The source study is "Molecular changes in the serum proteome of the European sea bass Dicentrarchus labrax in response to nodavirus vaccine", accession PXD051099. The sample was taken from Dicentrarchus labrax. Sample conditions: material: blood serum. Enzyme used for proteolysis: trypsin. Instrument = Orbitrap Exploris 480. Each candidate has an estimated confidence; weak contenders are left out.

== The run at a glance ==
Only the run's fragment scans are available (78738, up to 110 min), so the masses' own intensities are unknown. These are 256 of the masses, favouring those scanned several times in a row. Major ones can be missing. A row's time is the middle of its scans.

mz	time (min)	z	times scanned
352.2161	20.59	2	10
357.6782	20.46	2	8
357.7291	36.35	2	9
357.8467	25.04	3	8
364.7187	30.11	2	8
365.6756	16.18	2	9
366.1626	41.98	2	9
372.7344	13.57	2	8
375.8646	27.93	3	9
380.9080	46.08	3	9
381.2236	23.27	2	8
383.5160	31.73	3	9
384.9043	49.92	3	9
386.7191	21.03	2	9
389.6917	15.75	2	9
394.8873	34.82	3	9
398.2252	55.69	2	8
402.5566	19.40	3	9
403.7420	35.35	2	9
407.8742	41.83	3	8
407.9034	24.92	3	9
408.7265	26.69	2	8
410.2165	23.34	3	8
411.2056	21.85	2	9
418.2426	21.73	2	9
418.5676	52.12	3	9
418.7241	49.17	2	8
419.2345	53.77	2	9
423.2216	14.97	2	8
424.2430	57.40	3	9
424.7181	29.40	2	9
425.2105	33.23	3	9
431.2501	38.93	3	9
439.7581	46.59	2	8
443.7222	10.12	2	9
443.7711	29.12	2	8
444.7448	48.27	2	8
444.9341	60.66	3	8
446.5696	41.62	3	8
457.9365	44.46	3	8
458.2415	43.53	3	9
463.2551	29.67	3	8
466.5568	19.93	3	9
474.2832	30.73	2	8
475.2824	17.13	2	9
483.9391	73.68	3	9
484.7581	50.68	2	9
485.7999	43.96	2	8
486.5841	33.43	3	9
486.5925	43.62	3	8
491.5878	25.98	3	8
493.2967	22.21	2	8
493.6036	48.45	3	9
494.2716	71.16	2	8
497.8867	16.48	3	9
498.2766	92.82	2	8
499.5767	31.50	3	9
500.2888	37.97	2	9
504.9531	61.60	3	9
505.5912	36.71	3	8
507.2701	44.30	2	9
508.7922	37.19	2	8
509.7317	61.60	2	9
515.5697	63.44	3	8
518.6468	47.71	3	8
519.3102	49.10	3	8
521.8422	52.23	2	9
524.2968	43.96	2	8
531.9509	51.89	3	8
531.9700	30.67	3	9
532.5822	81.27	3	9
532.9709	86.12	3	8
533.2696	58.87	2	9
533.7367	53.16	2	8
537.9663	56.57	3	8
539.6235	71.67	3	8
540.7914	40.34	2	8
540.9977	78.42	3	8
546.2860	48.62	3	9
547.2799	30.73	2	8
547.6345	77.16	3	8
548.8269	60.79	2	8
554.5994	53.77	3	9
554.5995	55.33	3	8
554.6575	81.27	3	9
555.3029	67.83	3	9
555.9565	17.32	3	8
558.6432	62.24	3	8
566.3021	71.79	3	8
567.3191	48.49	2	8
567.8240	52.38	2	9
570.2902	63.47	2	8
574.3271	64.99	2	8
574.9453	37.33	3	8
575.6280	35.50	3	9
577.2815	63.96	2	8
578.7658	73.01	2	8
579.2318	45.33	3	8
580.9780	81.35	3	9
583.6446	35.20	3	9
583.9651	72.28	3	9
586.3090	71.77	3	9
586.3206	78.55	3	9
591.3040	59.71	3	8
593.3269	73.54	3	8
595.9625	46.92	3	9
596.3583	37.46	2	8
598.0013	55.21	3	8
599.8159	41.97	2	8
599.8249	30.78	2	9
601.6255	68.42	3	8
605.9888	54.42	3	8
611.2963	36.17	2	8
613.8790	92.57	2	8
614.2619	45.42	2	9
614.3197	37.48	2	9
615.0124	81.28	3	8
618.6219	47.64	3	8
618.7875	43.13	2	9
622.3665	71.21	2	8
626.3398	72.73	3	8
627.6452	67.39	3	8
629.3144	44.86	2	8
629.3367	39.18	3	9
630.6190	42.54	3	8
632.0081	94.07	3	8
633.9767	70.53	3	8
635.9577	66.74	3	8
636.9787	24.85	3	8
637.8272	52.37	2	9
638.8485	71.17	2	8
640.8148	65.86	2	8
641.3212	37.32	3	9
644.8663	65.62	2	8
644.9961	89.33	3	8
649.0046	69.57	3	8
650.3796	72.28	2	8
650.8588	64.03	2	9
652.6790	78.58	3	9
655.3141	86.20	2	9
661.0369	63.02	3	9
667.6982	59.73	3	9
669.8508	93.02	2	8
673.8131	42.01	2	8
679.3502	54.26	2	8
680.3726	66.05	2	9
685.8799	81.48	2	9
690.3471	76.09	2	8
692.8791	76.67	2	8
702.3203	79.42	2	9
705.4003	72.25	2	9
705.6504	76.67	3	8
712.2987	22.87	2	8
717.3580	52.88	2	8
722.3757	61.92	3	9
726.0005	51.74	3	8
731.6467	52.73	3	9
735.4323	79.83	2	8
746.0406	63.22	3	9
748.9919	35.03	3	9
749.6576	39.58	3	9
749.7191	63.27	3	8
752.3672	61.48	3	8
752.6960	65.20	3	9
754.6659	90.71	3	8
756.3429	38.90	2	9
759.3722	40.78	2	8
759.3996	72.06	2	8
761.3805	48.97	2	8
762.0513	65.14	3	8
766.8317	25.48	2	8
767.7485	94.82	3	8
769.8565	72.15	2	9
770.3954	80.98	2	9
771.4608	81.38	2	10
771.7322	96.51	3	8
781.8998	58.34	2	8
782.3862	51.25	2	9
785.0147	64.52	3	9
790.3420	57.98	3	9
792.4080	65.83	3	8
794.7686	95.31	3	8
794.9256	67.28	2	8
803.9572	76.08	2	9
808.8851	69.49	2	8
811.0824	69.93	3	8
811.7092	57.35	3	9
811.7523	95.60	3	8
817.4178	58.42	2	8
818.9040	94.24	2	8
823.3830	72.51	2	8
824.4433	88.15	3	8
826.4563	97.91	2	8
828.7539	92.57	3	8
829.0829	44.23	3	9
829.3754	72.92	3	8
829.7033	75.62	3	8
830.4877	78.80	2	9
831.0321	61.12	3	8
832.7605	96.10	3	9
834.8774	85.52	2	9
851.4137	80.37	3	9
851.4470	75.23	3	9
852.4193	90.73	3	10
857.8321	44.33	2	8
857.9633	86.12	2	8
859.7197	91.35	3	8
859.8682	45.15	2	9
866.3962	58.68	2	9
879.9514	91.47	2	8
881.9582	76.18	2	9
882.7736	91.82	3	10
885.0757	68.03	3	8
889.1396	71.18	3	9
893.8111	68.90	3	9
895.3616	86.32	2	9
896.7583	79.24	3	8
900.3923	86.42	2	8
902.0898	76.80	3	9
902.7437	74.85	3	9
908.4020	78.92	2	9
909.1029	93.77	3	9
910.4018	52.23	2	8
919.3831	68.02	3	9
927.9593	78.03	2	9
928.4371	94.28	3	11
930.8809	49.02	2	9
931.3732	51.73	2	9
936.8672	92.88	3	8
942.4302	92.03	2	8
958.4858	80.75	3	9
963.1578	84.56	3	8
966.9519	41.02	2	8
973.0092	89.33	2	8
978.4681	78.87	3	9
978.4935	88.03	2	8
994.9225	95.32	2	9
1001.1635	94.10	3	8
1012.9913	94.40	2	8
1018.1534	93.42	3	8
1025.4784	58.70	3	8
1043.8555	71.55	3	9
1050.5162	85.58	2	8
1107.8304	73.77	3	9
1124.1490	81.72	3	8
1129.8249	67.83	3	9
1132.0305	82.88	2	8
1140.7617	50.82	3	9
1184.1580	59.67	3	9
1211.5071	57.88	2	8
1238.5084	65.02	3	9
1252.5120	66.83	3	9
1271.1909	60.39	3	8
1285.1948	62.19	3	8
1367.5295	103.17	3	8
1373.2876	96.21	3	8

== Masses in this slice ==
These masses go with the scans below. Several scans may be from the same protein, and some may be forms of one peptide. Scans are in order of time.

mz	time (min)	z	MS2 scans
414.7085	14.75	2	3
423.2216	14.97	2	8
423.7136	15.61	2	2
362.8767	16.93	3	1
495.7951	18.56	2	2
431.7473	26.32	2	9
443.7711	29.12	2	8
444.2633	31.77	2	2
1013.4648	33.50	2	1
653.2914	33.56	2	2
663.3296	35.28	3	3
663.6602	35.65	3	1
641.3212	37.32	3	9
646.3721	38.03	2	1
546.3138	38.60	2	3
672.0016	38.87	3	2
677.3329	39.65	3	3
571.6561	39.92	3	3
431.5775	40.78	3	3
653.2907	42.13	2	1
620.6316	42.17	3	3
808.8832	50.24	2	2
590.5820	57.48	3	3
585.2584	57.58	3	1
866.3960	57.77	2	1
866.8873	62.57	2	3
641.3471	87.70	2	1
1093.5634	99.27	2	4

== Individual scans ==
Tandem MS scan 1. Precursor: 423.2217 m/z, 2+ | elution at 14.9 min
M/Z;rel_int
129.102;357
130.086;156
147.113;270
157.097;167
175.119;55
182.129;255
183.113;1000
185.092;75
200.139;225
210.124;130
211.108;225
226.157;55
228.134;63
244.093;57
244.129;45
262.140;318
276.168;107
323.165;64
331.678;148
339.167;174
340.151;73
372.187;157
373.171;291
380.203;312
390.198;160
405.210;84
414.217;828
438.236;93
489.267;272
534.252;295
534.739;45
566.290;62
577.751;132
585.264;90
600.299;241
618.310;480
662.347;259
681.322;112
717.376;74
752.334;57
Peak identities: y(1) +K = 147.113, y(2) +D = 262.140, y(3) +Q = 390.198, y(4) +V = 489.267, y(5) +E = 618.310, y(6) +V = 717.376, b(2) +QV = 228.134, y(1)-H2O = 129.102, y(1)-NH3 = 130.086, y(2)-H2O = 244.129, y(3)-H2O = 372.187, y(3)-NH3 = 373.171, y(5)-H2O = 600.299, b(2)-H2O = 210.124, b(2)-NH3 = 211.108, b(3)-H2O = 339.167, b(3)-NH3 = 340.151, b(4)-H2O = 438.236, b(5)-H2O = 566.290, b(6)-H2O = 681.322, a(2) = 200.139, prec-H2O++ = 414.217, int. QD = 244.093
Leading candidate: QVEVQDK
Estimated probability: 99%

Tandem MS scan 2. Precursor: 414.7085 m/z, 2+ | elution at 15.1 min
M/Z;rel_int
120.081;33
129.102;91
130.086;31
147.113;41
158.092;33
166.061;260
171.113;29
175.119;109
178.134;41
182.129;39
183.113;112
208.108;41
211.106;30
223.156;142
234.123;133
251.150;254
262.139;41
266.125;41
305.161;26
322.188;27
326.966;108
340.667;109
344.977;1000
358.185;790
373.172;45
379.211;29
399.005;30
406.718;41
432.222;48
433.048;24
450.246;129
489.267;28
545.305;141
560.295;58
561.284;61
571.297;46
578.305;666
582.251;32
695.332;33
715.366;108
Against scan 1, this peptide measures about 17.03 Da lighter. The peaks in common include that scan's y(1), y(2) and y(4). Moved by the same mass: that scan's b(2) to 211.106.
Peak identities: y(1) +K = 147.113, y(2) +D = 262.139, y(4) +VQ = 489.267, b(2) +[Gln->pyro-Glu]-QV = 211.106, y(1)-H2O = 129.102, y(1)-NH3 = 130.086, y(3)-NH3 = 373.172, a(2) = 183.113
Leading candidate: [Gln->pyro-Glu]-QVEVQDK
Estimated probability: 90%

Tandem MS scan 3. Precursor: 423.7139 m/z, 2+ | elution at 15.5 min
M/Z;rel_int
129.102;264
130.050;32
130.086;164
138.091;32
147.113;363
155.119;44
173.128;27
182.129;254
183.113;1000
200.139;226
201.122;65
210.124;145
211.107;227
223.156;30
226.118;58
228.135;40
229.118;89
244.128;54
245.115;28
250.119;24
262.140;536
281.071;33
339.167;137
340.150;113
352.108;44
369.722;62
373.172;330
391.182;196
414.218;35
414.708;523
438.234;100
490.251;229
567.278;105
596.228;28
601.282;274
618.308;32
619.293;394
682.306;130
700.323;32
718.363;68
Compared with scan 1, the neutral mass is about 0.98 Da heavier. The peaks in common include scan 1's b(2), y(1) and y(2). Shifted by that mass: that scan's y(3) to 391.182, y(4) to 490.251, y(5) to 619.293, y(6) to 718.363.
Peak identities: y(1) +K = 147.113, y(2) +D = 262.140, y(3) +Q[Deamidated] = 391.182, y(4) +V = 490.251, y(5) +E = 619.293, y(6) +V = 718.363, b(2) +QV = 228.135, y(1)-H2O = 129.102, y(1)-NH3 = 130.086, y(2)-H2O = 244.128, y(2)-NH3 = 245.115, y(3)-H2O = 373.172, y(5)-H2O = 601.282, b(2)-H2O = 210.124, b(2)-NH3 = 211.107, b(3)-H2O = 339.167, b(3)-NH3 = 340.150, b(4)-H2O = 438.234, b(5)-H2O = 567.278, b(6)-H2O = 682.306, a(2) = 200.139, prec-H2O++ = 414.708, int. VE-CO = 201.122, int. VE = 229.118
Leading candidate: QVEVQ[Deamidated]DK
Estimated probability: 99%

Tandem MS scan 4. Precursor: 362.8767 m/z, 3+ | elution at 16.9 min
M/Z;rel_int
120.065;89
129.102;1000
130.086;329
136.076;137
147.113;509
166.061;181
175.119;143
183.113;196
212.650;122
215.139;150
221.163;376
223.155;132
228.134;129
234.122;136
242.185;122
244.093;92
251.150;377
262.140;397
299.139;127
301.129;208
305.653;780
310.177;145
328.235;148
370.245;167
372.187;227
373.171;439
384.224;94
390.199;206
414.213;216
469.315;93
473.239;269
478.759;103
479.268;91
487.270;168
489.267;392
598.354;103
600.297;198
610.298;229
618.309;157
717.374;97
Against scan 1, the neutral mass is about 241.18 Da heavier. Shared peaks include scan 1's y(1), y(2), y(3), y(4), y(5) and y(6). Shifted by that mass: that scan's b(2) to 469.315 (b(4) here).
Peak identities: y(1) +K = 147.113, y(2) +D = 262.140, y(3) +Q = 390.199, y(4) +V = 489.267, y(5) +E = 618.309, y(6) +V = 717.374, y(8)++ +KQ = 487.270, b(2) +LK = 242.185, b(3) +Q = 370.245, b(4) +V = 469.315, b(5) +E = 598.354, y(1)-H2O = 129.102, y(1)-NH3 = 130.086, y(3)-H2O = 372.187, y(3)-NH3 = 373.171, y(5)-H2O = 600.297, y(7)-H2O++ = 414.213, y(8)-NH3++ = 478.759, int. QV = 228.134, int. QD = 244.093
Leading candidate: LKQVEVQDK
Estimated probability: 99%

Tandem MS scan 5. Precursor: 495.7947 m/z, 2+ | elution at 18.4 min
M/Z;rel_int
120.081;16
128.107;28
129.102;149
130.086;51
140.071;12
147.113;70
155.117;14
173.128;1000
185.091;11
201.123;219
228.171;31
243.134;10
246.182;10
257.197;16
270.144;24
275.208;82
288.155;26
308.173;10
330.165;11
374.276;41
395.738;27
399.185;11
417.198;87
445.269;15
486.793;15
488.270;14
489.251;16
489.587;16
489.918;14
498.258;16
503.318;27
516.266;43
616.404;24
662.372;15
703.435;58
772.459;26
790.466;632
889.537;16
Peak identities: y(1) +K = 147.113, y(2) +K = 275.208, y(3) +V = 374.276, y(4) +E = 503.318, y(5) +L = 616.404, y(6) +S = 703.435, y(7) +S = 790.466, y(7)++ = 395.738, y(8) +V = 889.537, y(8)++ = 445.269, b(2) +TV = 201.123, b(3) +S = 288.155, b(5) +SL = 488.270, y(1)-H2O = 129.102, y(1)-NH3 = 130.086, y(2)-H2O = 257.197, y(7)-H2O = 772.459, b(3)-H2O = 270.144, a(2) = 173.128, prec-H2O++ = 486.793, int. VK = 228.171, int. LE = 243.134, int. SLE = 330.165, int. SSLE = 417.198
Leading candidate: TVSSLEVKK
Estimated probability: 99%

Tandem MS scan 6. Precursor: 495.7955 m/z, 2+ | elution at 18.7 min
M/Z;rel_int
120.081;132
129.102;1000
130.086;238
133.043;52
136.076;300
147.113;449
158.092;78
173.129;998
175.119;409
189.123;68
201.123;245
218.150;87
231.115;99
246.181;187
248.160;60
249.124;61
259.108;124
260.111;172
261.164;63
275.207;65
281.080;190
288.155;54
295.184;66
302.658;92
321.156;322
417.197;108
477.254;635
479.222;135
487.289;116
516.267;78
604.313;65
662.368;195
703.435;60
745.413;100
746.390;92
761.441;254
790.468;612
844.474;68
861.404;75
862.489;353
Peak identities: y(1) +K = 147.113, y(2) +K = 275.207, y(6) = 703.435, y(7) +S = 790.468, b(2) +TV = 201.123, b(3) +S = 288.155, b(8) = 844.474, y(1)-H2O = 129.102, y(1)-NH3 = 130.086, a(2) = 173.129, int. SSLE = 417.197
Leading candidate: TVSSLEVKK
Estimated probability: 30%
Not ruled out: KTVSSLEVK - 30%
Different peptides fit this precursor.

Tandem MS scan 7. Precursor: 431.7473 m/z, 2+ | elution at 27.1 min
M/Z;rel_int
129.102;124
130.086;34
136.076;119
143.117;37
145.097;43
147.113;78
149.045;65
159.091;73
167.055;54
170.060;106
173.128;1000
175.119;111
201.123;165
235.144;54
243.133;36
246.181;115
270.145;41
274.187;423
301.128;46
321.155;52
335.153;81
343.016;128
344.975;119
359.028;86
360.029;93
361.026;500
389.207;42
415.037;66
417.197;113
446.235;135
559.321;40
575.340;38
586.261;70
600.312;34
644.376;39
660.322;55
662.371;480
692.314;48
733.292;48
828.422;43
Relative to scan 5, the neutral mass is about 128.09 Da lighter. Recurring here: scan 5's b(2) and y(1). Moved by the same mass: scan 5's y(3) to 246.181 (y(2) here), y(6) to 575.340 (y(5) here), y(7) to 662.371 (y(6) here).
Peak identities: y(1) +K = 147.113, y(2) +V = 246.181, y(5) +SLE = 575.340, y(6) +S = 662.371, b(2) +TV = 201.123, y(1)-H2O = 129.102, y(1)-NH3 = 130.086, b(3)-H2O = 270.145, a(2) = 173.128, int. SSLE = 417.197
Leading candidate: TVSSLEVK
Estimated probability: 95%

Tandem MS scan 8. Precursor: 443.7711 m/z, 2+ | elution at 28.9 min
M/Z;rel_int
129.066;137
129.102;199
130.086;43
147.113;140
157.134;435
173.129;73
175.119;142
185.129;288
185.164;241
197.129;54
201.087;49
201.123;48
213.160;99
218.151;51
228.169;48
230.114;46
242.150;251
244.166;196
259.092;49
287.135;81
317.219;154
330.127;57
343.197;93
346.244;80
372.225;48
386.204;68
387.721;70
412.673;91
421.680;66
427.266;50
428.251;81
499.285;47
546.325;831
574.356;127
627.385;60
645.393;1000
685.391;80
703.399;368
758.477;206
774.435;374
Peak identities: y(1) +K = 147.113, y(3) +GL = 317.219, y(5) +TQ = 546.325, y(6) +V = 645.393, y(7) +I = 758.477, b(2) +GA = 129.066, b(3) +I = 242.150, y(1)-H2O = 129.102, y(1)-NH3 = 130.086, y(4)-H2O = 427.266, y(4)-NH3 = 428.251, y(6)-H2O = 627.385, int. AI-CO = 157.134, int. VT-CO = 173.129, int. AI = 185.129, int. IV-CO = 185.164, int. VT = 201.123, int. IV = 213.160, int. TQ = 230.114, int. TQG = 287.135, int. VTQG = 386.204
Leading candidate: GAIVTQGLK
Estimated probability: 90%

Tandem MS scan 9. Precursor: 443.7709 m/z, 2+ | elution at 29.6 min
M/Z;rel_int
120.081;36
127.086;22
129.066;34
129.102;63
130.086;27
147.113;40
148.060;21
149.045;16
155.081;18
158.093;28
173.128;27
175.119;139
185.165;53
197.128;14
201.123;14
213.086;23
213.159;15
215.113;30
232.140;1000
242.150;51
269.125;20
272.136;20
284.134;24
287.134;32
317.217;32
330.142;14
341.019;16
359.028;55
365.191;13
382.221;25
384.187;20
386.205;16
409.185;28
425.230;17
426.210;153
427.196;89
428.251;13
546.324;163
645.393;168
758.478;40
The same precursor as scan 8. Recurring here: scan 8's b(2), b(3), y(1), y(3), y(5), y(6) and y(7).
Peak identities: y(1) +K = 147.113, y(3) +GL = 317.217, y(5) +TQ = 546.324, y(6) +V = 645.393, y(7) +I = 758.478, b(2) +GA = 129.066, b(3) +I = 242.150, y(1)-H2O = 129.102, y(1)-NH3 = 130.086, y(4)-NH3 = 428.251, int. TQG-H2O = 269.125, int. TQG = 287.134, int. VTQG = 386.205
Leading candidate: GAIVTQGLK
Estimated probability: 99%

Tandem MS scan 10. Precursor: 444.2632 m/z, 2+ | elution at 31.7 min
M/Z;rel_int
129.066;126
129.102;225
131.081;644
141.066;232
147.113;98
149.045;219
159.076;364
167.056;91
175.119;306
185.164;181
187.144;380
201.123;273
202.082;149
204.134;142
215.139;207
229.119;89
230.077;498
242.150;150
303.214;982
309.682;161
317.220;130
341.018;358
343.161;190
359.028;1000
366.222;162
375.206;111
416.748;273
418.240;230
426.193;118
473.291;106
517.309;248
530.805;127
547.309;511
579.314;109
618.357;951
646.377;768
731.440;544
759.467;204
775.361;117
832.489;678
Relative to scan 8, the neutral mass is about 0.98 Da heavier. Shared peaks include that scan's b(2), b(3), y(1) and y(3). Shifted by that mass: that scan's y(5) to 547.309, y(6) to 646.377, y(7) to 759.467.
Peak identities: y(1) +K = 147.113, y(3) +GL = 317.220, y(5) +TQ[Deamidated] = 547.309, y(6) +V = 646.377, y(7) +I = 759.467, b(2) +GA = 129.066, b(3) +I = 242.150, y(1)-H2O = 129.102
Leading candidate: GAIVTQ[Deamidated]GLK
Estimated probability: 98%

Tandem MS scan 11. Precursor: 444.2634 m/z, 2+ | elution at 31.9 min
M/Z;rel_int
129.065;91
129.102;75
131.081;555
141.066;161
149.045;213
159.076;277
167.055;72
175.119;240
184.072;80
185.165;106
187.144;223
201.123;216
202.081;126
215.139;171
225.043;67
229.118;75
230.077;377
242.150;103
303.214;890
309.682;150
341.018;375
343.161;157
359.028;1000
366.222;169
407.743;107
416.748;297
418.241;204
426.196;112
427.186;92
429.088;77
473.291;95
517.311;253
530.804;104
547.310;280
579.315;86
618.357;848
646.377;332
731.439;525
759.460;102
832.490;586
The same precursor as scan 10 and at about the same time. Shared peaks include that scan's b(2), b(3), y(5), y(6) and y(7).
Peak identities: y(5) = 547.310, y(6) +V = 646.377, y(7) +I = 759.460, b(2) +GA = 129.065, b(3) +I = 242.150, y(1)-H2O = 129.102
Leading candidate: GAIVTQ[Deamidated]GLK
Estimated probability: 50%

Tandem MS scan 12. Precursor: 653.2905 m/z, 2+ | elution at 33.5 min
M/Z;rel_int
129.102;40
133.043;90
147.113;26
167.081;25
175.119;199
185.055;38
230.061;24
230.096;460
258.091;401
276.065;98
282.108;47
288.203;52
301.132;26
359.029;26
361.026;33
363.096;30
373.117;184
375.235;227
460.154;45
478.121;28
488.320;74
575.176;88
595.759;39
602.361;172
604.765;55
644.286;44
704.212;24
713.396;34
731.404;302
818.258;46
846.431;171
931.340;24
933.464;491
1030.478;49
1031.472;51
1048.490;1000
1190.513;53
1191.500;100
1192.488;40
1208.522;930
Peak identities: y(1) +R = 175.119, y(2) +I = 288.203, y(3) +S = 375.235, y(4) +I = 488.320, y(5) +N = 602.361, y(6) +E = 731.404, y(7) +D = 846.431, y(8) +S = 933.464, y(9) +D = 1048.490, y(10) +C[Carbamidomethyl] = 1208.522, y(10)++ = 604.765, b(2) +PC[Carbamidomethyl] = 258.091, b(3) +D = 373.117, b(4) +S = 460.154, b(5) +D = 575.176, b(6) +E = 704.212, b(7) +N = 818.258, b(8) +I = 931.340, y(6)-H2O = 713.396, y(9)-H2O = 1030.478, y(9)-NH3 = 1031.472, y(10)-H2O = 1190.513, y(10)-NH3 = 1191.500, y(10)-H2O++ = 595.759, a(2) = 230.096, prec-H2O++ = 644.286, int. C[Carbamidomethyl]D = 276.065, int. C[Carbamidomethyl]DS = 363.096, int. C[Carbamidomethyl]DSD = 478.121, immonium C(cam) = 133.043
Leading candidate: PC[Carbamidomethyl]DSDENISIR
Estimated probability: 99%

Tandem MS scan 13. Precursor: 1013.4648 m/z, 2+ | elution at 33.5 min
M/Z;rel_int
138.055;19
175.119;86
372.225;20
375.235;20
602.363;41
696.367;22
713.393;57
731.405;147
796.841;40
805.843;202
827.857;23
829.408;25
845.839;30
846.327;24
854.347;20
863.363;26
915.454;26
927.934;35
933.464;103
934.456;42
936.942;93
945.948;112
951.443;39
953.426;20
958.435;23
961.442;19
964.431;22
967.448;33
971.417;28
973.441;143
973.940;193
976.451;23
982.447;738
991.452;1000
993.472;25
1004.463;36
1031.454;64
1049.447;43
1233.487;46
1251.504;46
Peak identities: y(1) +R = 175.119, y(3) +SI = 375.235, y(5) +NI = 602.363, y(6) +E = 731.405, y(8) +SD = 933.464, y(14)++ = 827.857, b(3) +KKD = 372.225, y(6)-H2O = 713.393, y(7)-NH3 = 829.408, y(8)-H2O = 915.454, prec-H2O++ = 1004.463
Leading candidate: KKDTPLPC[Carbamidomethyl]DSDENISIR, carrying a calcium ion in place of two protons (+37.947 Da) at an undetermined site
Estimated probability: 40%

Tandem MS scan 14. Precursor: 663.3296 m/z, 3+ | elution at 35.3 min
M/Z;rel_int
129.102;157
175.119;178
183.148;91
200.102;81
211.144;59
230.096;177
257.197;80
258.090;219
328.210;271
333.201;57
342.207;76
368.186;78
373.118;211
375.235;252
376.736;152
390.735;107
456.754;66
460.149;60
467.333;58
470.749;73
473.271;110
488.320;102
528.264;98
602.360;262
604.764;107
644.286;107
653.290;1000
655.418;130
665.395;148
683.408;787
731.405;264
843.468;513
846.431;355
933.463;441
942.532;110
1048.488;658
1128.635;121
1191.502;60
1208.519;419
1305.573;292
Relative to scan 12, the neutral mass is about 682.40 Da heavier. Shared peaks include that scan's y(4), y(5), y(6), y(7), y(8), y(9), y(10) and y(10)++.
Peak identities: y(1) +R = 175.119, y(3) +SI = 375.235, y(4) +I = 488.320, y(5) +N = 602.360, y(6) +E = 731.405, y(7) +D = 846.431, y(8) +S = 933.463, y(9) +D = 1048.488, y(10) +C[Carbamidomethyl] = 1208.519, y(10)++ = 604.764, y(11) +P = 1305.573, y(11)++ = 653.290, b(2) +KK = 257.197, b(2)++ = 129.102, b(4) +DT = 473.271, b(6) +PL = 683.408, b(6)++ = 342.207, b(7)++ +P = 390.735, b(8)++ +C[Carbamidomethyl] = 470.749, b(9)++ +D = 528.264, y(10)-NH3 = 1191.502, y(11)-H2O++ = 644.286, b(6)-H2O = 665.395, b(6)-H2O++ = 333.201, int. PL-CO = 183.148, int. PL = 211.144, int. PC[Carbamidomethyl]-CO = 230.096, int. PC[Carbamidomethyl] = 258.090, int. PC[Carbamidomethyl]D = 373.118, int. PC[Carbamidomethyl]DS = 460.149
Leading candidate: KKDTPLPC[Carbamidomethyl]DSDENISIR
Estimated probability: 99%

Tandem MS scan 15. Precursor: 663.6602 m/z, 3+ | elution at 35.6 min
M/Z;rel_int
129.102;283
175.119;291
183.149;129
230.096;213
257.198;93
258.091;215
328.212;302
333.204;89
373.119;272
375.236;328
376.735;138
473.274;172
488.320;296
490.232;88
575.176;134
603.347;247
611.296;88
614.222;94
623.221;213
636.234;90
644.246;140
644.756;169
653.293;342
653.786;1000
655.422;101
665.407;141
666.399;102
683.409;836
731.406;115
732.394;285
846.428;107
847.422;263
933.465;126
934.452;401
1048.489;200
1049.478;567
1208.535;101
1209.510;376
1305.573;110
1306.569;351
Against scan 14, the neutral mass is about 0.99 Da heavier. Recurring here: that scan's b(2), b(2)++, b(4), b(6), y(1), y(3) and y(4). Moved by the same mass: that scan's y(5) to 603.347, y(6) to 732.394, y(7) to 847.422, y(8) to 934.452, y(9) to 1049.478.
Peak identities: y(1) +R = 175.119, y(3) +SI = 375.236, y(4) +I = 488.320, y(5) +N[Deamidated] = 603.347, y(6) +E = 732.394, y(7) +D = 847.422, y(8) +S = 934.452, y(9) +D = 1049.478, y(10) +C[Carbamidomethyl] = 1209.510, y(11) +P = 1306.569, y(11)++ = 653.786, b(2) +KK = 257.198, b(2)++ = 129.102, b(4) +DT = 473.274, b(6) +PL = 683.409, b(6)-H2O = 665.407, b(6)-H2O++ = 333.204, int. PC[Carbamidomethyl]-CO = 230.096, int. PC[Carbamidomethyl] = 258.091, int. PC[Carbamidomethyl]D = 373.119, int. PC[Carbamidomethyl]DSD = 575.176
Leading candidate: KKDTPLPC[Carbamidomethyl]DSDEN[Deamidated]ISIR
Estimated probability: 99%

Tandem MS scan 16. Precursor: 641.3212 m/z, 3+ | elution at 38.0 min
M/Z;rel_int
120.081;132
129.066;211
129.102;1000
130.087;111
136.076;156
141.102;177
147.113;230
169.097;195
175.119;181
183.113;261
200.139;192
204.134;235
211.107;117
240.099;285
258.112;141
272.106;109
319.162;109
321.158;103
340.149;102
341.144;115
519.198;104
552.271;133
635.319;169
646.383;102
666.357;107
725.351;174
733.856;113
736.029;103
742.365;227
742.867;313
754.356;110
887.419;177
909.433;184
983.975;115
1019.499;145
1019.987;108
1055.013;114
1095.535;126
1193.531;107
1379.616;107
Peak identities: y(1) +K = 147.113, y(8) = 909.433, y(10) +SV = 1095.535, y(13)++ +QDK = 733.856, y(1)-H2O = 129.102, y(1)-NH3 = 130.087, y(13)-NH3++ = 725.351, b(2)-NH3 = 211.107, b(3)-NH3 = 340.149, a(2) = 200.139, prec-H2O+++ = 635.319, immonium F = 120.081
Leading candidate: QVEVQDKSVNEGEVSFK
Estimated probability: 90%

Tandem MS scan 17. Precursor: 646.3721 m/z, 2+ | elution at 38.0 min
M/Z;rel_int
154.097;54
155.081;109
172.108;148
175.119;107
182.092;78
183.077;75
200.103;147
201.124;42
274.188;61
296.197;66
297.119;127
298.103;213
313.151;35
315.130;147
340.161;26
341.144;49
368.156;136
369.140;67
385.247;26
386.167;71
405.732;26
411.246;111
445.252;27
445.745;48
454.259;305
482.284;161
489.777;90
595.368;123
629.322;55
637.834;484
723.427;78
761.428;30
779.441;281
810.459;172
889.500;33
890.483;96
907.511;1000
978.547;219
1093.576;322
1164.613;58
Peak identities: y(7) = 779.441, y(8)++ +Q = 454.259, y(9) +A = 978.547, y(9)++ = 489.777, b(2) +LS = 201.124, b(4) +LA = 385.247, b(9) = 907.511, y(7)-H2O = 761.428, y(8)-H2O++ = 445.252, y(8)-NH3++ = 445.745, b(3)-H2O = 296.197, b(9)-H2O = 889.500, b(9)-NH3 = 890.483, int. AQ-CO = 172.108, int. AQ = 200.103
Leading candidate: LSLAQPPSLHTK
Estimated probability: 90%

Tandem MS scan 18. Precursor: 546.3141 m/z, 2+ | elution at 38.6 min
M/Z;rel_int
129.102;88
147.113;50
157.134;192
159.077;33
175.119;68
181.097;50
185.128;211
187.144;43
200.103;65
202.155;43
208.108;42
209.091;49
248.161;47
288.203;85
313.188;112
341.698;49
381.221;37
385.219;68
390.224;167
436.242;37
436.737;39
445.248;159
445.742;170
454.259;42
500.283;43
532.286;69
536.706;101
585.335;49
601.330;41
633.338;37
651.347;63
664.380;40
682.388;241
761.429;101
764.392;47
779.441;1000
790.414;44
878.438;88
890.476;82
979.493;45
Peak identities: y(1) +K = 147.113, y(2) +T = 248.161, y(3) +H = 385.219, y(5) +SL = 585.335, y(6) +P = 682.388, y(6)++ = 341.698, y(7) +P = 779.441, y(7)++ = 390.224, b(2) +LA = 185.128, b(3) +Q = 313.188, y(1)-H2O = 129.102, y(6)-H2O = 664.380, y(7)-H2O = 761.429, y(7)-H2O++ = 381.221, y(8)-NH3 = 890.476, y(8)-H2O++ = 445.248, y(8)-NH3++ = 445.742, a(2) = 157.134, int. AQ = 200.103, int. PPSLH = 532.286, int. PPSLHT = 633.338
Leading candidate: LAQPPSLHTK
Estimated probability: 99%

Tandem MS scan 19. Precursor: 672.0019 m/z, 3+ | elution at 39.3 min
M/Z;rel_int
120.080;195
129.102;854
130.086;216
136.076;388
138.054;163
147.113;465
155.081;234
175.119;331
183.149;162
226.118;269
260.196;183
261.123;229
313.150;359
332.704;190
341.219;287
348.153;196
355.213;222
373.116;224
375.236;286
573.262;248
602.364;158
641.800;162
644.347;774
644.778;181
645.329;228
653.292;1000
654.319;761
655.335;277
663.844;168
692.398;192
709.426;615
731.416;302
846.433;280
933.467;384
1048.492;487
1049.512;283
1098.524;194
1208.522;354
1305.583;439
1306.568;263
Peak identities: y(1) +R = 175.119, y(3) +SI = 375.236, y(5) +NI = 602.364, y(7) +DE = 846.433, y(8) +S = 933.467, y(9) +D = 1048.492, y(10) +C[Carbamidomethyl] = 1208.522, y(11) +P = 1305.583, y(11)++ = 653.292, b(6) = 709.426, b(6)++ = 355.213, y(11)-NH3++ = 644.778, b(6)-NH3 = 692.398, int. PC[Carbamidomethyl]D = 373.116
Leading candidate: [Delta:H(2)C(2)]-KKDTPLPC[Carbamidomethyl]DSDENISIR
Estimated probability: 30%

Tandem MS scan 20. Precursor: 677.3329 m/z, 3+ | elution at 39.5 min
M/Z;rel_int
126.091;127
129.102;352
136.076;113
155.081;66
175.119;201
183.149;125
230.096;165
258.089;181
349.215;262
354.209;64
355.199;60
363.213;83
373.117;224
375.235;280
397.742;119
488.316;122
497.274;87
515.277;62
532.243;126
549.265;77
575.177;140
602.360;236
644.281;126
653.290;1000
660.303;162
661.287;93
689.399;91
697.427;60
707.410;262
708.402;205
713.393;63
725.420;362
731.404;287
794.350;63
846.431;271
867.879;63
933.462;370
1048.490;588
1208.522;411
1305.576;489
Against scan 14, the neutral mass is about 42.01 Da heavier. Shared peaks include scan 14's y(5), y(6), y(7), y(8), y(9), y(10), y(11) and y(11)++. Moved by the same mass, divided by the ion's charge: that scan's b(4) to 515.277, b(6) to 725.420, b(6)++ to 363.213, b(9)++ to 549.265.
Peak identities: y(1) +R = 175.119, y(3) +SI = 375.235, y(4) +I = 488.316, y(5) +N = 602.360, y(6) +E = 731.404, y(7) +D = 846.431, y(8) +S = 933.462, y(9) +D = 1048.490, y(10) +C[Carbamidomethyl] = 1208.522, y(11) +P = 1305.576, y(11)++ = 653.290, b(4) = 515.277, b(6) +PL = 725.420, b(6)++ = 363.213, b(9)++ +PC[Carbamidomethyl]D = 549.265, y(6)-H2O = 713.393, y(11)-H2O++ = 644.281, b(4)-H2O = 497.274, b(6)-H2O = 707.410, b(6)-H2O++ = 354.209, a(6) = 697.427, int. PC[Carbamidomethyl]-CO = 230.096, int. PC[Carbamidomethyl] = 258.089, int. PC[Carbamidomethyl]D = 373.117, int. PC[Carbamidomethyl]DSD = 575.177
Leading candidate: [Acetyl]-KKDTPLPC[Carbamidomethyl]DSDENISIR
Estimated probability: 55%
Not ruled out: KK[Acetyl]DTPLPC[Carbamidomethyl]DSDENISIR - 10%
The site of the modification is ambiguous.

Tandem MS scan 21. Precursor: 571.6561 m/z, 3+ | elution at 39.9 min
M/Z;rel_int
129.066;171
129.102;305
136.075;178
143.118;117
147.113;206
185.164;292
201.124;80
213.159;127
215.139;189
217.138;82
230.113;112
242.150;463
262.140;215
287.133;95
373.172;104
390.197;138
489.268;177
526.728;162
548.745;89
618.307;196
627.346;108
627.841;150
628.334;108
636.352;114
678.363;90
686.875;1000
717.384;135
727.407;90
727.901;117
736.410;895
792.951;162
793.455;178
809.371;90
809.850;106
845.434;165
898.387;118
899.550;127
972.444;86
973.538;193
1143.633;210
Against scan 4, the neutral mass is about 626.34 Da heavier. The peaks in common include that scan's y(1), y(2), y(3), y(4), y(5) and y(6).
Peak identities: y(1) +K = 147.113, y(2) +D = 262.140, y(3) +Q = 390.197, y(4) +V = 489.268, y(5) +E = 618.307, y(6) +V = 717.384, y(7) +Q = 845.434, y(8) +K = 973.538, y(10) +GL = 1143.633, y(11)++ +Q = 636.352, y(12)++ +T = 686.875, y(13)++ +V = 736.410, y(14)++ +I = 792.951, b(2) +GA = 129.066, b(3) +I = 242.150, b(7) = 627.346, y(1)-H2O = 129.102, y(3)-NH3 = 373.172, y(11)-NH3++ = 627.841, y(12)-NH3++ = 678.363, y(13)-H2O++ = 727.407, y(13)-NH3++ = 727.901, int. IV-CO = 185.164, int. VT = 201.124, int. IV = 213.159, int. TQ = 230.113, int. TQG = 287.133, y(14)++ iso1 = 793.455
Leading candidate: GAIVTQGLKQVEVQDK
Estimated probability: 99%

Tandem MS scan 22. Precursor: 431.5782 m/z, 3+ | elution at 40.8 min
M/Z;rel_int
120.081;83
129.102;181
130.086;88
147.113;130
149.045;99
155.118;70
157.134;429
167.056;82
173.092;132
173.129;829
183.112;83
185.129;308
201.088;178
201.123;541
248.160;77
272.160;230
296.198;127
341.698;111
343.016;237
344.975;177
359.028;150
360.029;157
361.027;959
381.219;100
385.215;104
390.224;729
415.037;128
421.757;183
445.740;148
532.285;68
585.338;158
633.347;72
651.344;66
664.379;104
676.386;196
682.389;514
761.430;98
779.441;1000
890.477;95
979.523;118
Relative to scan 17, the neutral mass is about 0.98 Da heavier. The peaks in common include that scan's b(2) and y(7). Shifted by that mass: scan 17's y(9) to 979.523.
Peak identities: y(1) +K = 147.113, y(2) +T = 248.160, y(3) +H = 385.215, y(5) +SL = 585.338, y(6) +P = 682.389, y(6)++ = 341.698, y(7) +P = 779.441, y(7)++ = 390.224, y(9) +AQ[Deamidated] = 979.523, b(2) +LS = 201.123, y(1)-H2O = 129.102, y(1)-NH3 = 130.086, y(6)-H2O = 664.379, y(7)-H2O = 761.430, y(7)-H2O++ = 381.219, y(8)-H2O = 890.477, y(8)-H2O++ = 445.740, b(2)-H2O = 183.112, b(3)-H2O = 296.198, a(2) = 173.129, int. LA-CO = 157.134, int. AQ[Deamidated]-CO = 173.092, int. LA = 185.129, int. AQ[Deamidated] = 201.088, int. SLA = 272.160, int. PPSLH = 532.285
Leading candidate: LSLAQ[Deamidated]PPSLHTK
Estimated probability: 98%

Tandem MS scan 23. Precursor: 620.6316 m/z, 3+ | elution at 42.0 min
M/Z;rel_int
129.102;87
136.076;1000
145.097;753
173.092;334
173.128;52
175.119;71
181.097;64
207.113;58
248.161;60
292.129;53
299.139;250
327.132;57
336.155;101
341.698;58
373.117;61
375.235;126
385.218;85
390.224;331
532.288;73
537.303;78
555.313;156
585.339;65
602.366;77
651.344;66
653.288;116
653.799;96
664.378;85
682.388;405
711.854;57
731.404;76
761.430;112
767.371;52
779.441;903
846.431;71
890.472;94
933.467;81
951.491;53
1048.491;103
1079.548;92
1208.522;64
Against scan 14, the neutral mass is about 128.09 Da lighter. Shared peaks include scan 14's y(3), y(5), y(6), y(7), y(8), y(9), y(10) and y(11)++. Moved by the same mass: scan 14's b(6) to 555.313 (b(5) here).
Peak identities: y(1) +R = 175.119, y(3) +SI = 375.235, y(5) +NI = 602.366, y(6) +E = 731.404, y(7) +D = 846.431, y(8) +S = 933.467, y(9) +D = 1048.491, y(10) +C[Carbamidomethyl] = 1208.522, y(11)++ +P = 653.288, b(3)++ +KDT = 173.092, b(5) +PL = 555.313, y(5)-NH3 = 585.339, b(5)-H2O = 537.303, int. PC[Carbamidomethyl]D = 373.117
Leading candidate: KDTPLPC[Carbamidomethyl]DSDENISIR
Estimated probability: 99%

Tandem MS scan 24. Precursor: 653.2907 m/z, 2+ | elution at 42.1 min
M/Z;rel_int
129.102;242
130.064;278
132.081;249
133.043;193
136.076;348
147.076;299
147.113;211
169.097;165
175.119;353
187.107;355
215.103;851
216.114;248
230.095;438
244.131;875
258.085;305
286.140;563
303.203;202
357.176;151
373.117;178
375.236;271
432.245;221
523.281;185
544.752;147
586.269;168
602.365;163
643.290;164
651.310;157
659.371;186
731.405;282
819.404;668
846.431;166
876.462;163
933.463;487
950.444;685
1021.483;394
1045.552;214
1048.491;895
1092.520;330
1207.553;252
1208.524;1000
The same precursor as scan 12, but 9 min later. Shared peaks include scan 12's y(1), y(3), y(5), y(6), y(7), y(8), y(9) and y(10).
Peak identities: y(1) +R = 175.119, y(3) +SI = 375.236, y(5) +NI = 602.365, y(6) +E = 731.405, y(7) +D = 846.431, y(8) +S = 933.463, y(9) +D = 1048.491, y(10) +C[Carbamidomethyl] = 1208.524, b(3) +PC[Carbamidomethyl]D = 373.117, a(2) = 230.095, int. ENI = 357.176, immonium C(cam) = 133.043
Leading candidate: PC[Carbamidomethyl]DSDENISIR
Estimated probability: 99%

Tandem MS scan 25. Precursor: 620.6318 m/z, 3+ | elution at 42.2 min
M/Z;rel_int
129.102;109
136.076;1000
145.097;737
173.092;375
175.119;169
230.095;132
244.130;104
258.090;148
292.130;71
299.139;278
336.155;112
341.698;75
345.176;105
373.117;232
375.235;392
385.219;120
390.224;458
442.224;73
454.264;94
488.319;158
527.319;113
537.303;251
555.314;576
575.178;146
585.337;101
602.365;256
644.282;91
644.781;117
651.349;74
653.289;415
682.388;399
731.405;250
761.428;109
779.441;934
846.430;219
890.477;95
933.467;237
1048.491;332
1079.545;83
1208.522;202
Same precursor as scan 23 and at about the same time. Recurring here: scan 23's y(3), y(5), y(6), y(7), y(8), y(9), y(10) and y(11)++.
Peak identities: y(1) +R = 175.119, y(3) +SI = 375.235, y(4) +I = 488.319, y(5) +N = 602.365, y(6) +E = 731.405, y(7) +D = 846.430, y(8) +S = 933.467, y(9) +D = 1048.491, y(10) +C[Carbamidomethyl] = 1208.522, y(11)++ +P = 653.289, b(2) +KD = 244.130, b(3) +T = 345.176, b(3)++ = 173.092, b(5) +PL = 555.314, y(5)-NH3 = 585.337, y(11)-H2O++ = 644.282, y(11)-NH3++ = 644.781, b(5)-H2O = 537.303, a(5) = 527.319, int. PC[Carbamidomethyl]-CO = 230.095, int. PC[Carbamidomethyl] = 258.090, int. PC[Carbamidomethyl]D = 373.117, int. PC[Carbamidomethyl]DSD = 575.178
Leading candidate: KDTPLPC[Carbamidomethyl]DSDENISIR
Estimated probability: 99%

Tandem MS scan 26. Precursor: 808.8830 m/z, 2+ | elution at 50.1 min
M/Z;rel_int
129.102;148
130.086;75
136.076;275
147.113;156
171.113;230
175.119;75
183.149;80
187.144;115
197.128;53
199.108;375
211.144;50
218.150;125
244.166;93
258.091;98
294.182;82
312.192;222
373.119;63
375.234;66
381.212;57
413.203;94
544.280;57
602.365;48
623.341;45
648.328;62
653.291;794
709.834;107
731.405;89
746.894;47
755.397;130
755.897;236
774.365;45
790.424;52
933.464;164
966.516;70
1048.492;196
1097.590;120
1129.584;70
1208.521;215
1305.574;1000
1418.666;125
Compared with scan 23, this peptide measures about 243.12 Da lighter. The peaks in common include that scan's y(1), y(3), y(5), y(6), y(8), y(9), y(10) and y(11)++. Shifted by that mass: that scan's b(5) to 312.192 (b(3) here).
Peak identities: y(1) +R = 175.119, y(3) +SI = 375.234, y(5) +NI = 602.365, y(6) +E = 731.405, y(8) +SD = 933.464, y(9) +D = 1048.492, y(10) +C[Carbamidomethyl] = 1208.521, y(11) +P = 1305.574, y(11)++ = 653.291, y(12) +L = 1418.666, y(12)++ = 709.834, b(2) +TP = 199.108, b(3) +L = 312.192, b(3)-H2O = 294.182, a(2) = 171.113, int. PL-CO = 183.149, int. PL = 211.144, int. PC[Carbamidomethyl] = 258.091, int. PC[Carbamidomethyl]D = 373.119
Leading candidate: TPLPC[Carbamidomethyl]DSDENISIR
Estimated probability: 99%

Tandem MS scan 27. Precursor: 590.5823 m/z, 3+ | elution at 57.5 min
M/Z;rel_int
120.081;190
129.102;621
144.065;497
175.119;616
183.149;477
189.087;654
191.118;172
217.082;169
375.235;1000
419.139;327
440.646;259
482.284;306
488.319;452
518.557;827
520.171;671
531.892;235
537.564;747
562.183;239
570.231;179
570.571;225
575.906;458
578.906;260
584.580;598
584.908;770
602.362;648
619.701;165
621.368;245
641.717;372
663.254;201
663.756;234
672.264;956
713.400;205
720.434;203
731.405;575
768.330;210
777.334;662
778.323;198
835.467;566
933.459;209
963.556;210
Against scan 23, this peptide measures about 90.15 Da lighter. Recurring here: that scan's y(1), y(3), y(5), y(6) and y(8).
Peak identities: y(1) +R = 175.119, y(3) +SI = 375.235, y(4) +I = 488.319, y(5) +N = 602.362, y(6) +E = 731.405, y(8) +SD = 933.459, y(11)++ +PC[Carbamidomethyl]D[Cation:Ca] = 672.264, y(13)++ +PL = 777.334, y(13)+++ = 518.557, b(2) +DT = 217.082, y(6)-H2O = 713.400, y(11)-H2O++ = 663.254, y(11)-NH3++ = 663.756, y(13)-H2O++ = 768.330, a(2) = 189.087, prec-H2O+++ = 584.580, prec-NH3+++ = 584.908
Leading candidate: DTPLPC[Carbamidomethyl]DSDENISIR with a calcium ion in place of two protons (+37.947 Da) (unlocalised)
Estimated probability: 90%

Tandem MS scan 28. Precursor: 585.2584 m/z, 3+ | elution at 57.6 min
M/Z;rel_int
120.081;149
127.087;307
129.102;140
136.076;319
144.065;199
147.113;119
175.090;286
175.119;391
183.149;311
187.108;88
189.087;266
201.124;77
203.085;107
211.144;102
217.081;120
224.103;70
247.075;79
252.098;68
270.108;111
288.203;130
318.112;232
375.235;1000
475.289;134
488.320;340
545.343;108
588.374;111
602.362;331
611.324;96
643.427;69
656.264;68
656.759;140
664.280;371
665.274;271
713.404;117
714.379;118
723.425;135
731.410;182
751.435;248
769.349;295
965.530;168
Compared with scan 27, this peptide measures about 15.97 Da lighter. The peaks in common include that scan's b(2), y(1), y(3), y(4), y(5) and y(6). Moved by the same mass, divided by the ion's charge: that scan's y(11)++ to 664.280, y(13)++ to 769.349.
Peak identities: y(1) +R = 175.119, y(2) +I = 288.203, y(3) +S = 375.235, y(4) +I = 488.320, y(5) +N = 602.362, y(6) +E = 731.410, y(11)++ = 664.280, y(13)++ +PL = 769.349, b(2) +DT = 217.081, y(6)-NH3 = 714.379, a(2) = 189.087, int. PL-CO = 183.149, int. IS = 201.124, int. PL = 211.144
Leading candidate: DTPLPC[Carbamidomethyl]DSDENISIR plus a sodium ion in place of a proton (+21.982 Da), site not determined
Estimated probability: 90%

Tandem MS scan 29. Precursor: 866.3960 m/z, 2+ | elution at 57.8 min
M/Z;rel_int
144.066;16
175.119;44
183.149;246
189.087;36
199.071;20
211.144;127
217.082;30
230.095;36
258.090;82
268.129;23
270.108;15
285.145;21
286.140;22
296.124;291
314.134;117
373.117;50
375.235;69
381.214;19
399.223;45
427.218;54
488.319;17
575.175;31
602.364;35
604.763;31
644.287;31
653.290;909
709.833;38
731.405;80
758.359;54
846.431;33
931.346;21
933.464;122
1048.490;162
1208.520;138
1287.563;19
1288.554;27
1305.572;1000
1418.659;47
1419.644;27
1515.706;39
Compared with scan 28, the neutral mass is about 21.98 Da lighter. Recurring here: scan 28's b(2), y(1), y(3), y(4), y(5) and y(6). Moved by the same mass, divided by the ion's charge: that scan's y(11)++ to 653.290, y(13)++ to 758.359.
Peak identities: y(1) +R = 175.119, y(3) +SI = 375.235, y(4) +I = 488.319, y(5) +N = 602.364, y(6) +E = 731.405, y(7) +D = 846.431, y(8) +S = 933.464, y(9) +D = 1048.490, y(10) +C[Carbamidomethyl] = 1208.520, y(10)++ = 604.763, y(11) +P = 1305.572, y(11)++ = 653.290, y(12) +L = 1418.659, y(12)++ = 709.833, y(13) +P = 1515.706, y(13)++ = 758.359, b(2) +DT = 217.082, b(3) +P = 314.134, b(4) +L = 427.218, y(11)-H2O = 1287.563, y(11)-NH3 = 1288.554, y(11)-H2O++ = 644.287, b(2)-H2O = 199.071, b(3)-H2O = 296.124, a(2) = 189.087, a(3) = 286.140, a(4) = 399.223, int. PL-CO = 183.149, int. PL = 211.144, int. PC[Carbamidomethyl]-CO = 230.095, int. PC[Carbamidomethyl] = 258.090, int. PC[Carbamidomethyl]D = 373.117, int. PC[Carbamidomethyl]DSD = 575.175
Leading candidate: DTPLPC[Carbamidomethyl]DSDENISIR
Estimated probability: 99%

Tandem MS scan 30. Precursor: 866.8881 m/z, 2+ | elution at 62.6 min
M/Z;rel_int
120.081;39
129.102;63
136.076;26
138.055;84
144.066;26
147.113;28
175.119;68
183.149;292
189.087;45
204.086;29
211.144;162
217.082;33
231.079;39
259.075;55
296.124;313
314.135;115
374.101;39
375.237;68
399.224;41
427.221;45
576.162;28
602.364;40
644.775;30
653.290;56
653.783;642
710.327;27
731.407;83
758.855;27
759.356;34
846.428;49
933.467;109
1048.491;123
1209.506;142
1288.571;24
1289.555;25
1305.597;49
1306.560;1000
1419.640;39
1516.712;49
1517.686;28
Peak identities: no ion series assigned
Leading candidate: unassigned

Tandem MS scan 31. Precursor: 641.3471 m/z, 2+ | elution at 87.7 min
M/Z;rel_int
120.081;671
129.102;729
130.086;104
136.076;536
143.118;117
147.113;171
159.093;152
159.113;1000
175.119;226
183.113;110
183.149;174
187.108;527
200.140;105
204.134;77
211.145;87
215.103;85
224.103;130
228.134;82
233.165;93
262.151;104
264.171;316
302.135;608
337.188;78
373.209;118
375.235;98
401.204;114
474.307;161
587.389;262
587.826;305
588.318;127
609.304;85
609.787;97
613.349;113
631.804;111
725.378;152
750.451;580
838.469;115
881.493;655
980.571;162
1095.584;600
Peak identities: y(1) +R = 175.119, y(2) +S = 262.151, y(3) +L = 375.235, y(4) +V = 474.307, y(5) +L = 587.389, y(6) +Y = 750.451, y(7) +M = 881.493, y(9) +DV = 1095.584, b(2) +SV = 187.108, b(3) +D = 302.135, b(4) +V = 401.204, a(2) = 159.113, a(4) = 373.209, int. VD = 215.103, immonium Y = 136.076
Leading candidate: SVDVMYLVLSR
Estimated probability: 99%

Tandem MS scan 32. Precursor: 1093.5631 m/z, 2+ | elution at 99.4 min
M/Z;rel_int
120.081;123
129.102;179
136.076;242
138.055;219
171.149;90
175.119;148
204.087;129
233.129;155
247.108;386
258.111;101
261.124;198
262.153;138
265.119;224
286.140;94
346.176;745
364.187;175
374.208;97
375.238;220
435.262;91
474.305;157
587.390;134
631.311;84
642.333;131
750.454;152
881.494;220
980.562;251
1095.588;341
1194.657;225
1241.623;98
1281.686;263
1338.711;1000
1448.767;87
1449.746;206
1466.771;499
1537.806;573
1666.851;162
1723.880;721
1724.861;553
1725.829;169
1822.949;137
Compared with scan 31, this peptide measures about 904.43 Da heavier. The peaks in common include scan 31's y(1), y(2), y(3), y(4), y(5), y(6), y(7) and y(9).
Peak identities: y(1) +R = 175.119, y(2) +S = 262.153, y(3) +L = 375.238, y(4) +V = 474.305, y(5) +L = 587.390, y(6) +Y = 750.454, y(7) +M = 881.494, y(8) +V = 980.562, y(9) +D = 1095.588, y(10) +V = 1194.657, y(11) +S = 1281.686, y(12) +G = 1338.711, y(13) +Q = 1466.771, y(14) +A = 1537.806, y(15) +E = 1666.851, y(16) +G = 1723.880, y(17) +V = 1822.949, b(2) +YT = 265.119, b(3) +V = 364.187, y(13)-H2O = 1448.767, y(13)-NH3 = 1449.746, b(2)-H2O = 247.108, b(3)-H2O = 346.176, b(6)-H2O = 631.311, int. GEA = 258.111, int. VGE = 286.140, immonium Y = 136.076
Leading candidate: YTVVGEAQGSVDVMYLVLSR
Estimated probability: 99%

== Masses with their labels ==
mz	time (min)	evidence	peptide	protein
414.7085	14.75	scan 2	[Gln->pyro-Glu]-QVEVQDK	Alpha-2-macroglobulin (A0A8P4G730)
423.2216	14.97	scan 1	QVEVQDK	Alpha-2-macroglobulin (A0A8P4G730)
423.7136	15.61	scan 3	QVEVQ[Deamidated]DK	Alpha-2-macroglobulin (A0A8P4G730)
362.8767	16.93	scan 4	LKQVEVQDK	Alpha-2-macroglobulin (A0A8P4G730)
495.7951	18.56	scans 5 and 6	TVSSLEVKK	Alpha-2-macroglobulin (A0A8P4G730)
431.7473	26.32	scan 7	TVSSLEVK	Alpha-2-macroglobulin (A0A8P4G730)
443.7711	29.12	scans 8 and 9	GAIVTQGLK	Alpha-2-macroglobulin (A0A8P4G730)
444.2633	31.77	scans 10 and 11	GAIVTQ[Deamidated]GLK	Alpha-2-macroglobulin (A0A8P4G730)
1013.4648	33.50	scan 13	KKDTPLPC[Carbamidomethyl]DSDENISIR + a calcium ion in place of two protons (+37.947 Da) (site open) (only a guess)	Alpha-2-macroglobulin (A0A8P4G730), if the peptide is right
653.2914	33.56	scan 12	PC[Carbamidomethyl]DSDENISIR	Alpha-2-macroglobulin (A0A8P4G730)
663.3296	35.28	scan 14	KKDTPLPC[Carbamidomethyl]DSDENISIR	Alpha-2-macroglobulin (A0A8P4G730)
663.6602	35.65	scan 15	KKDTPLPC[Carbamidomethyl]DSDEN[Deamidated]ISIR	Alpha-2-macroglobulin (A0A8P4G730)
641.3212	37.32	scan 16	QVEVQDKSVNEGEVSFK	Alpha-2-macroglobulin (A0A8P4G730)
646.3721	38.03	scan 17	LSLAQPPSLHTK	Alpha-2-macroglobulin (A0A8P4G730)
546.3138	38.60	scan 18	LAQPPSLHTK	Alpha-2-macroglobulin (A0A8P4G730)
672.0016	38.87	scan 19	[Delta:H(2)C(2)]-KKDTPLPC[Carbamidomethyl]DSDENISIR (only a guess)	Alpha-2-macroglobulin (A0A8P4G730), if the peptide is right
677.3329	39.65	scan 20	[Acetyl]-KKDTPLPC[Carbamidomethyl]DSDENISIR (uncertain)	Alpha-2-macroglobulin (A0A8P4G730), if the peptide is right
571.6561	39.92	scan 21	GAIVTQGLKQVEVQDK	Alpha-2-macroglobulin (A0A8P4G730)
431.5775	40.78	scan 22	LSLAQ[Deamidated]PPSLHTK	Alpha-2-macroglobulin (A0A8P4G730)
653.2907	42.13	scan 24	PC[Carbamidomethyl]DSDENISIR	Alpha-2-macroglobulin (A0A8P4G730)
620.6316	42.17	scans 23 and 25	KDTPLPC[Carbamidomethyl]DSDENISIR	Alpha-2-macroglobulin (A0A8P4G730)
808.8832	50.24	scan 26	TPLPC[Carbamidomethyl]DSDENISIR	Alpha-2-macroglobulin (A0A8P4G730)
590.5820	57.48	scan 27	DTPLPC[Carbamidomethyl]DSDENISIR, carrying a calcium ion in place of two protons (+37.947 Da) at an undetermined site	Alpha-2-macroglobulin (A0A8P4G730)
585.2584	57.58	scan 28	DTPLPC[Carbamidomethyl]DSDENISIR plus a sodium ion in place of a proton (+21.982 Da), site not determined	Alpha-2-macroglobulin (A0A8P4G730)
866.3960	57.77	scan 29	DTPLPC[Carbamidomethyl]DSDENISIR	Alpha-2-macroglobulin (A0A8P4G730)
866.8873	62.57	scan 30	not assigned	-
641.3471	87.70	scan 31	SVDVMYLVLSR	Alpha-2-macroglobulin (A0A8P4G730)
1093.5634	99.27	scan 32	YTVVGEAQGSVDVMYLVLSR	Alpha-2-macroglobulin (A0A8P4G730)

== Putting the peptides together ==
- Scans 1, 2, 3, 4, 5, 7, 8, 9, 10, 12, 14, 15, 16, 17, 18, 21, 22, 23, 24, 25, 26, 27, 28, 29, 31 and 32: 16 peptides of Alpha-2-macroglobulin (LOC127362165, A0A8P4G730). These scans cover residues 456-538 of its 1460 residues. Scans 6, 11, 13, 19 and 20 may belong here too.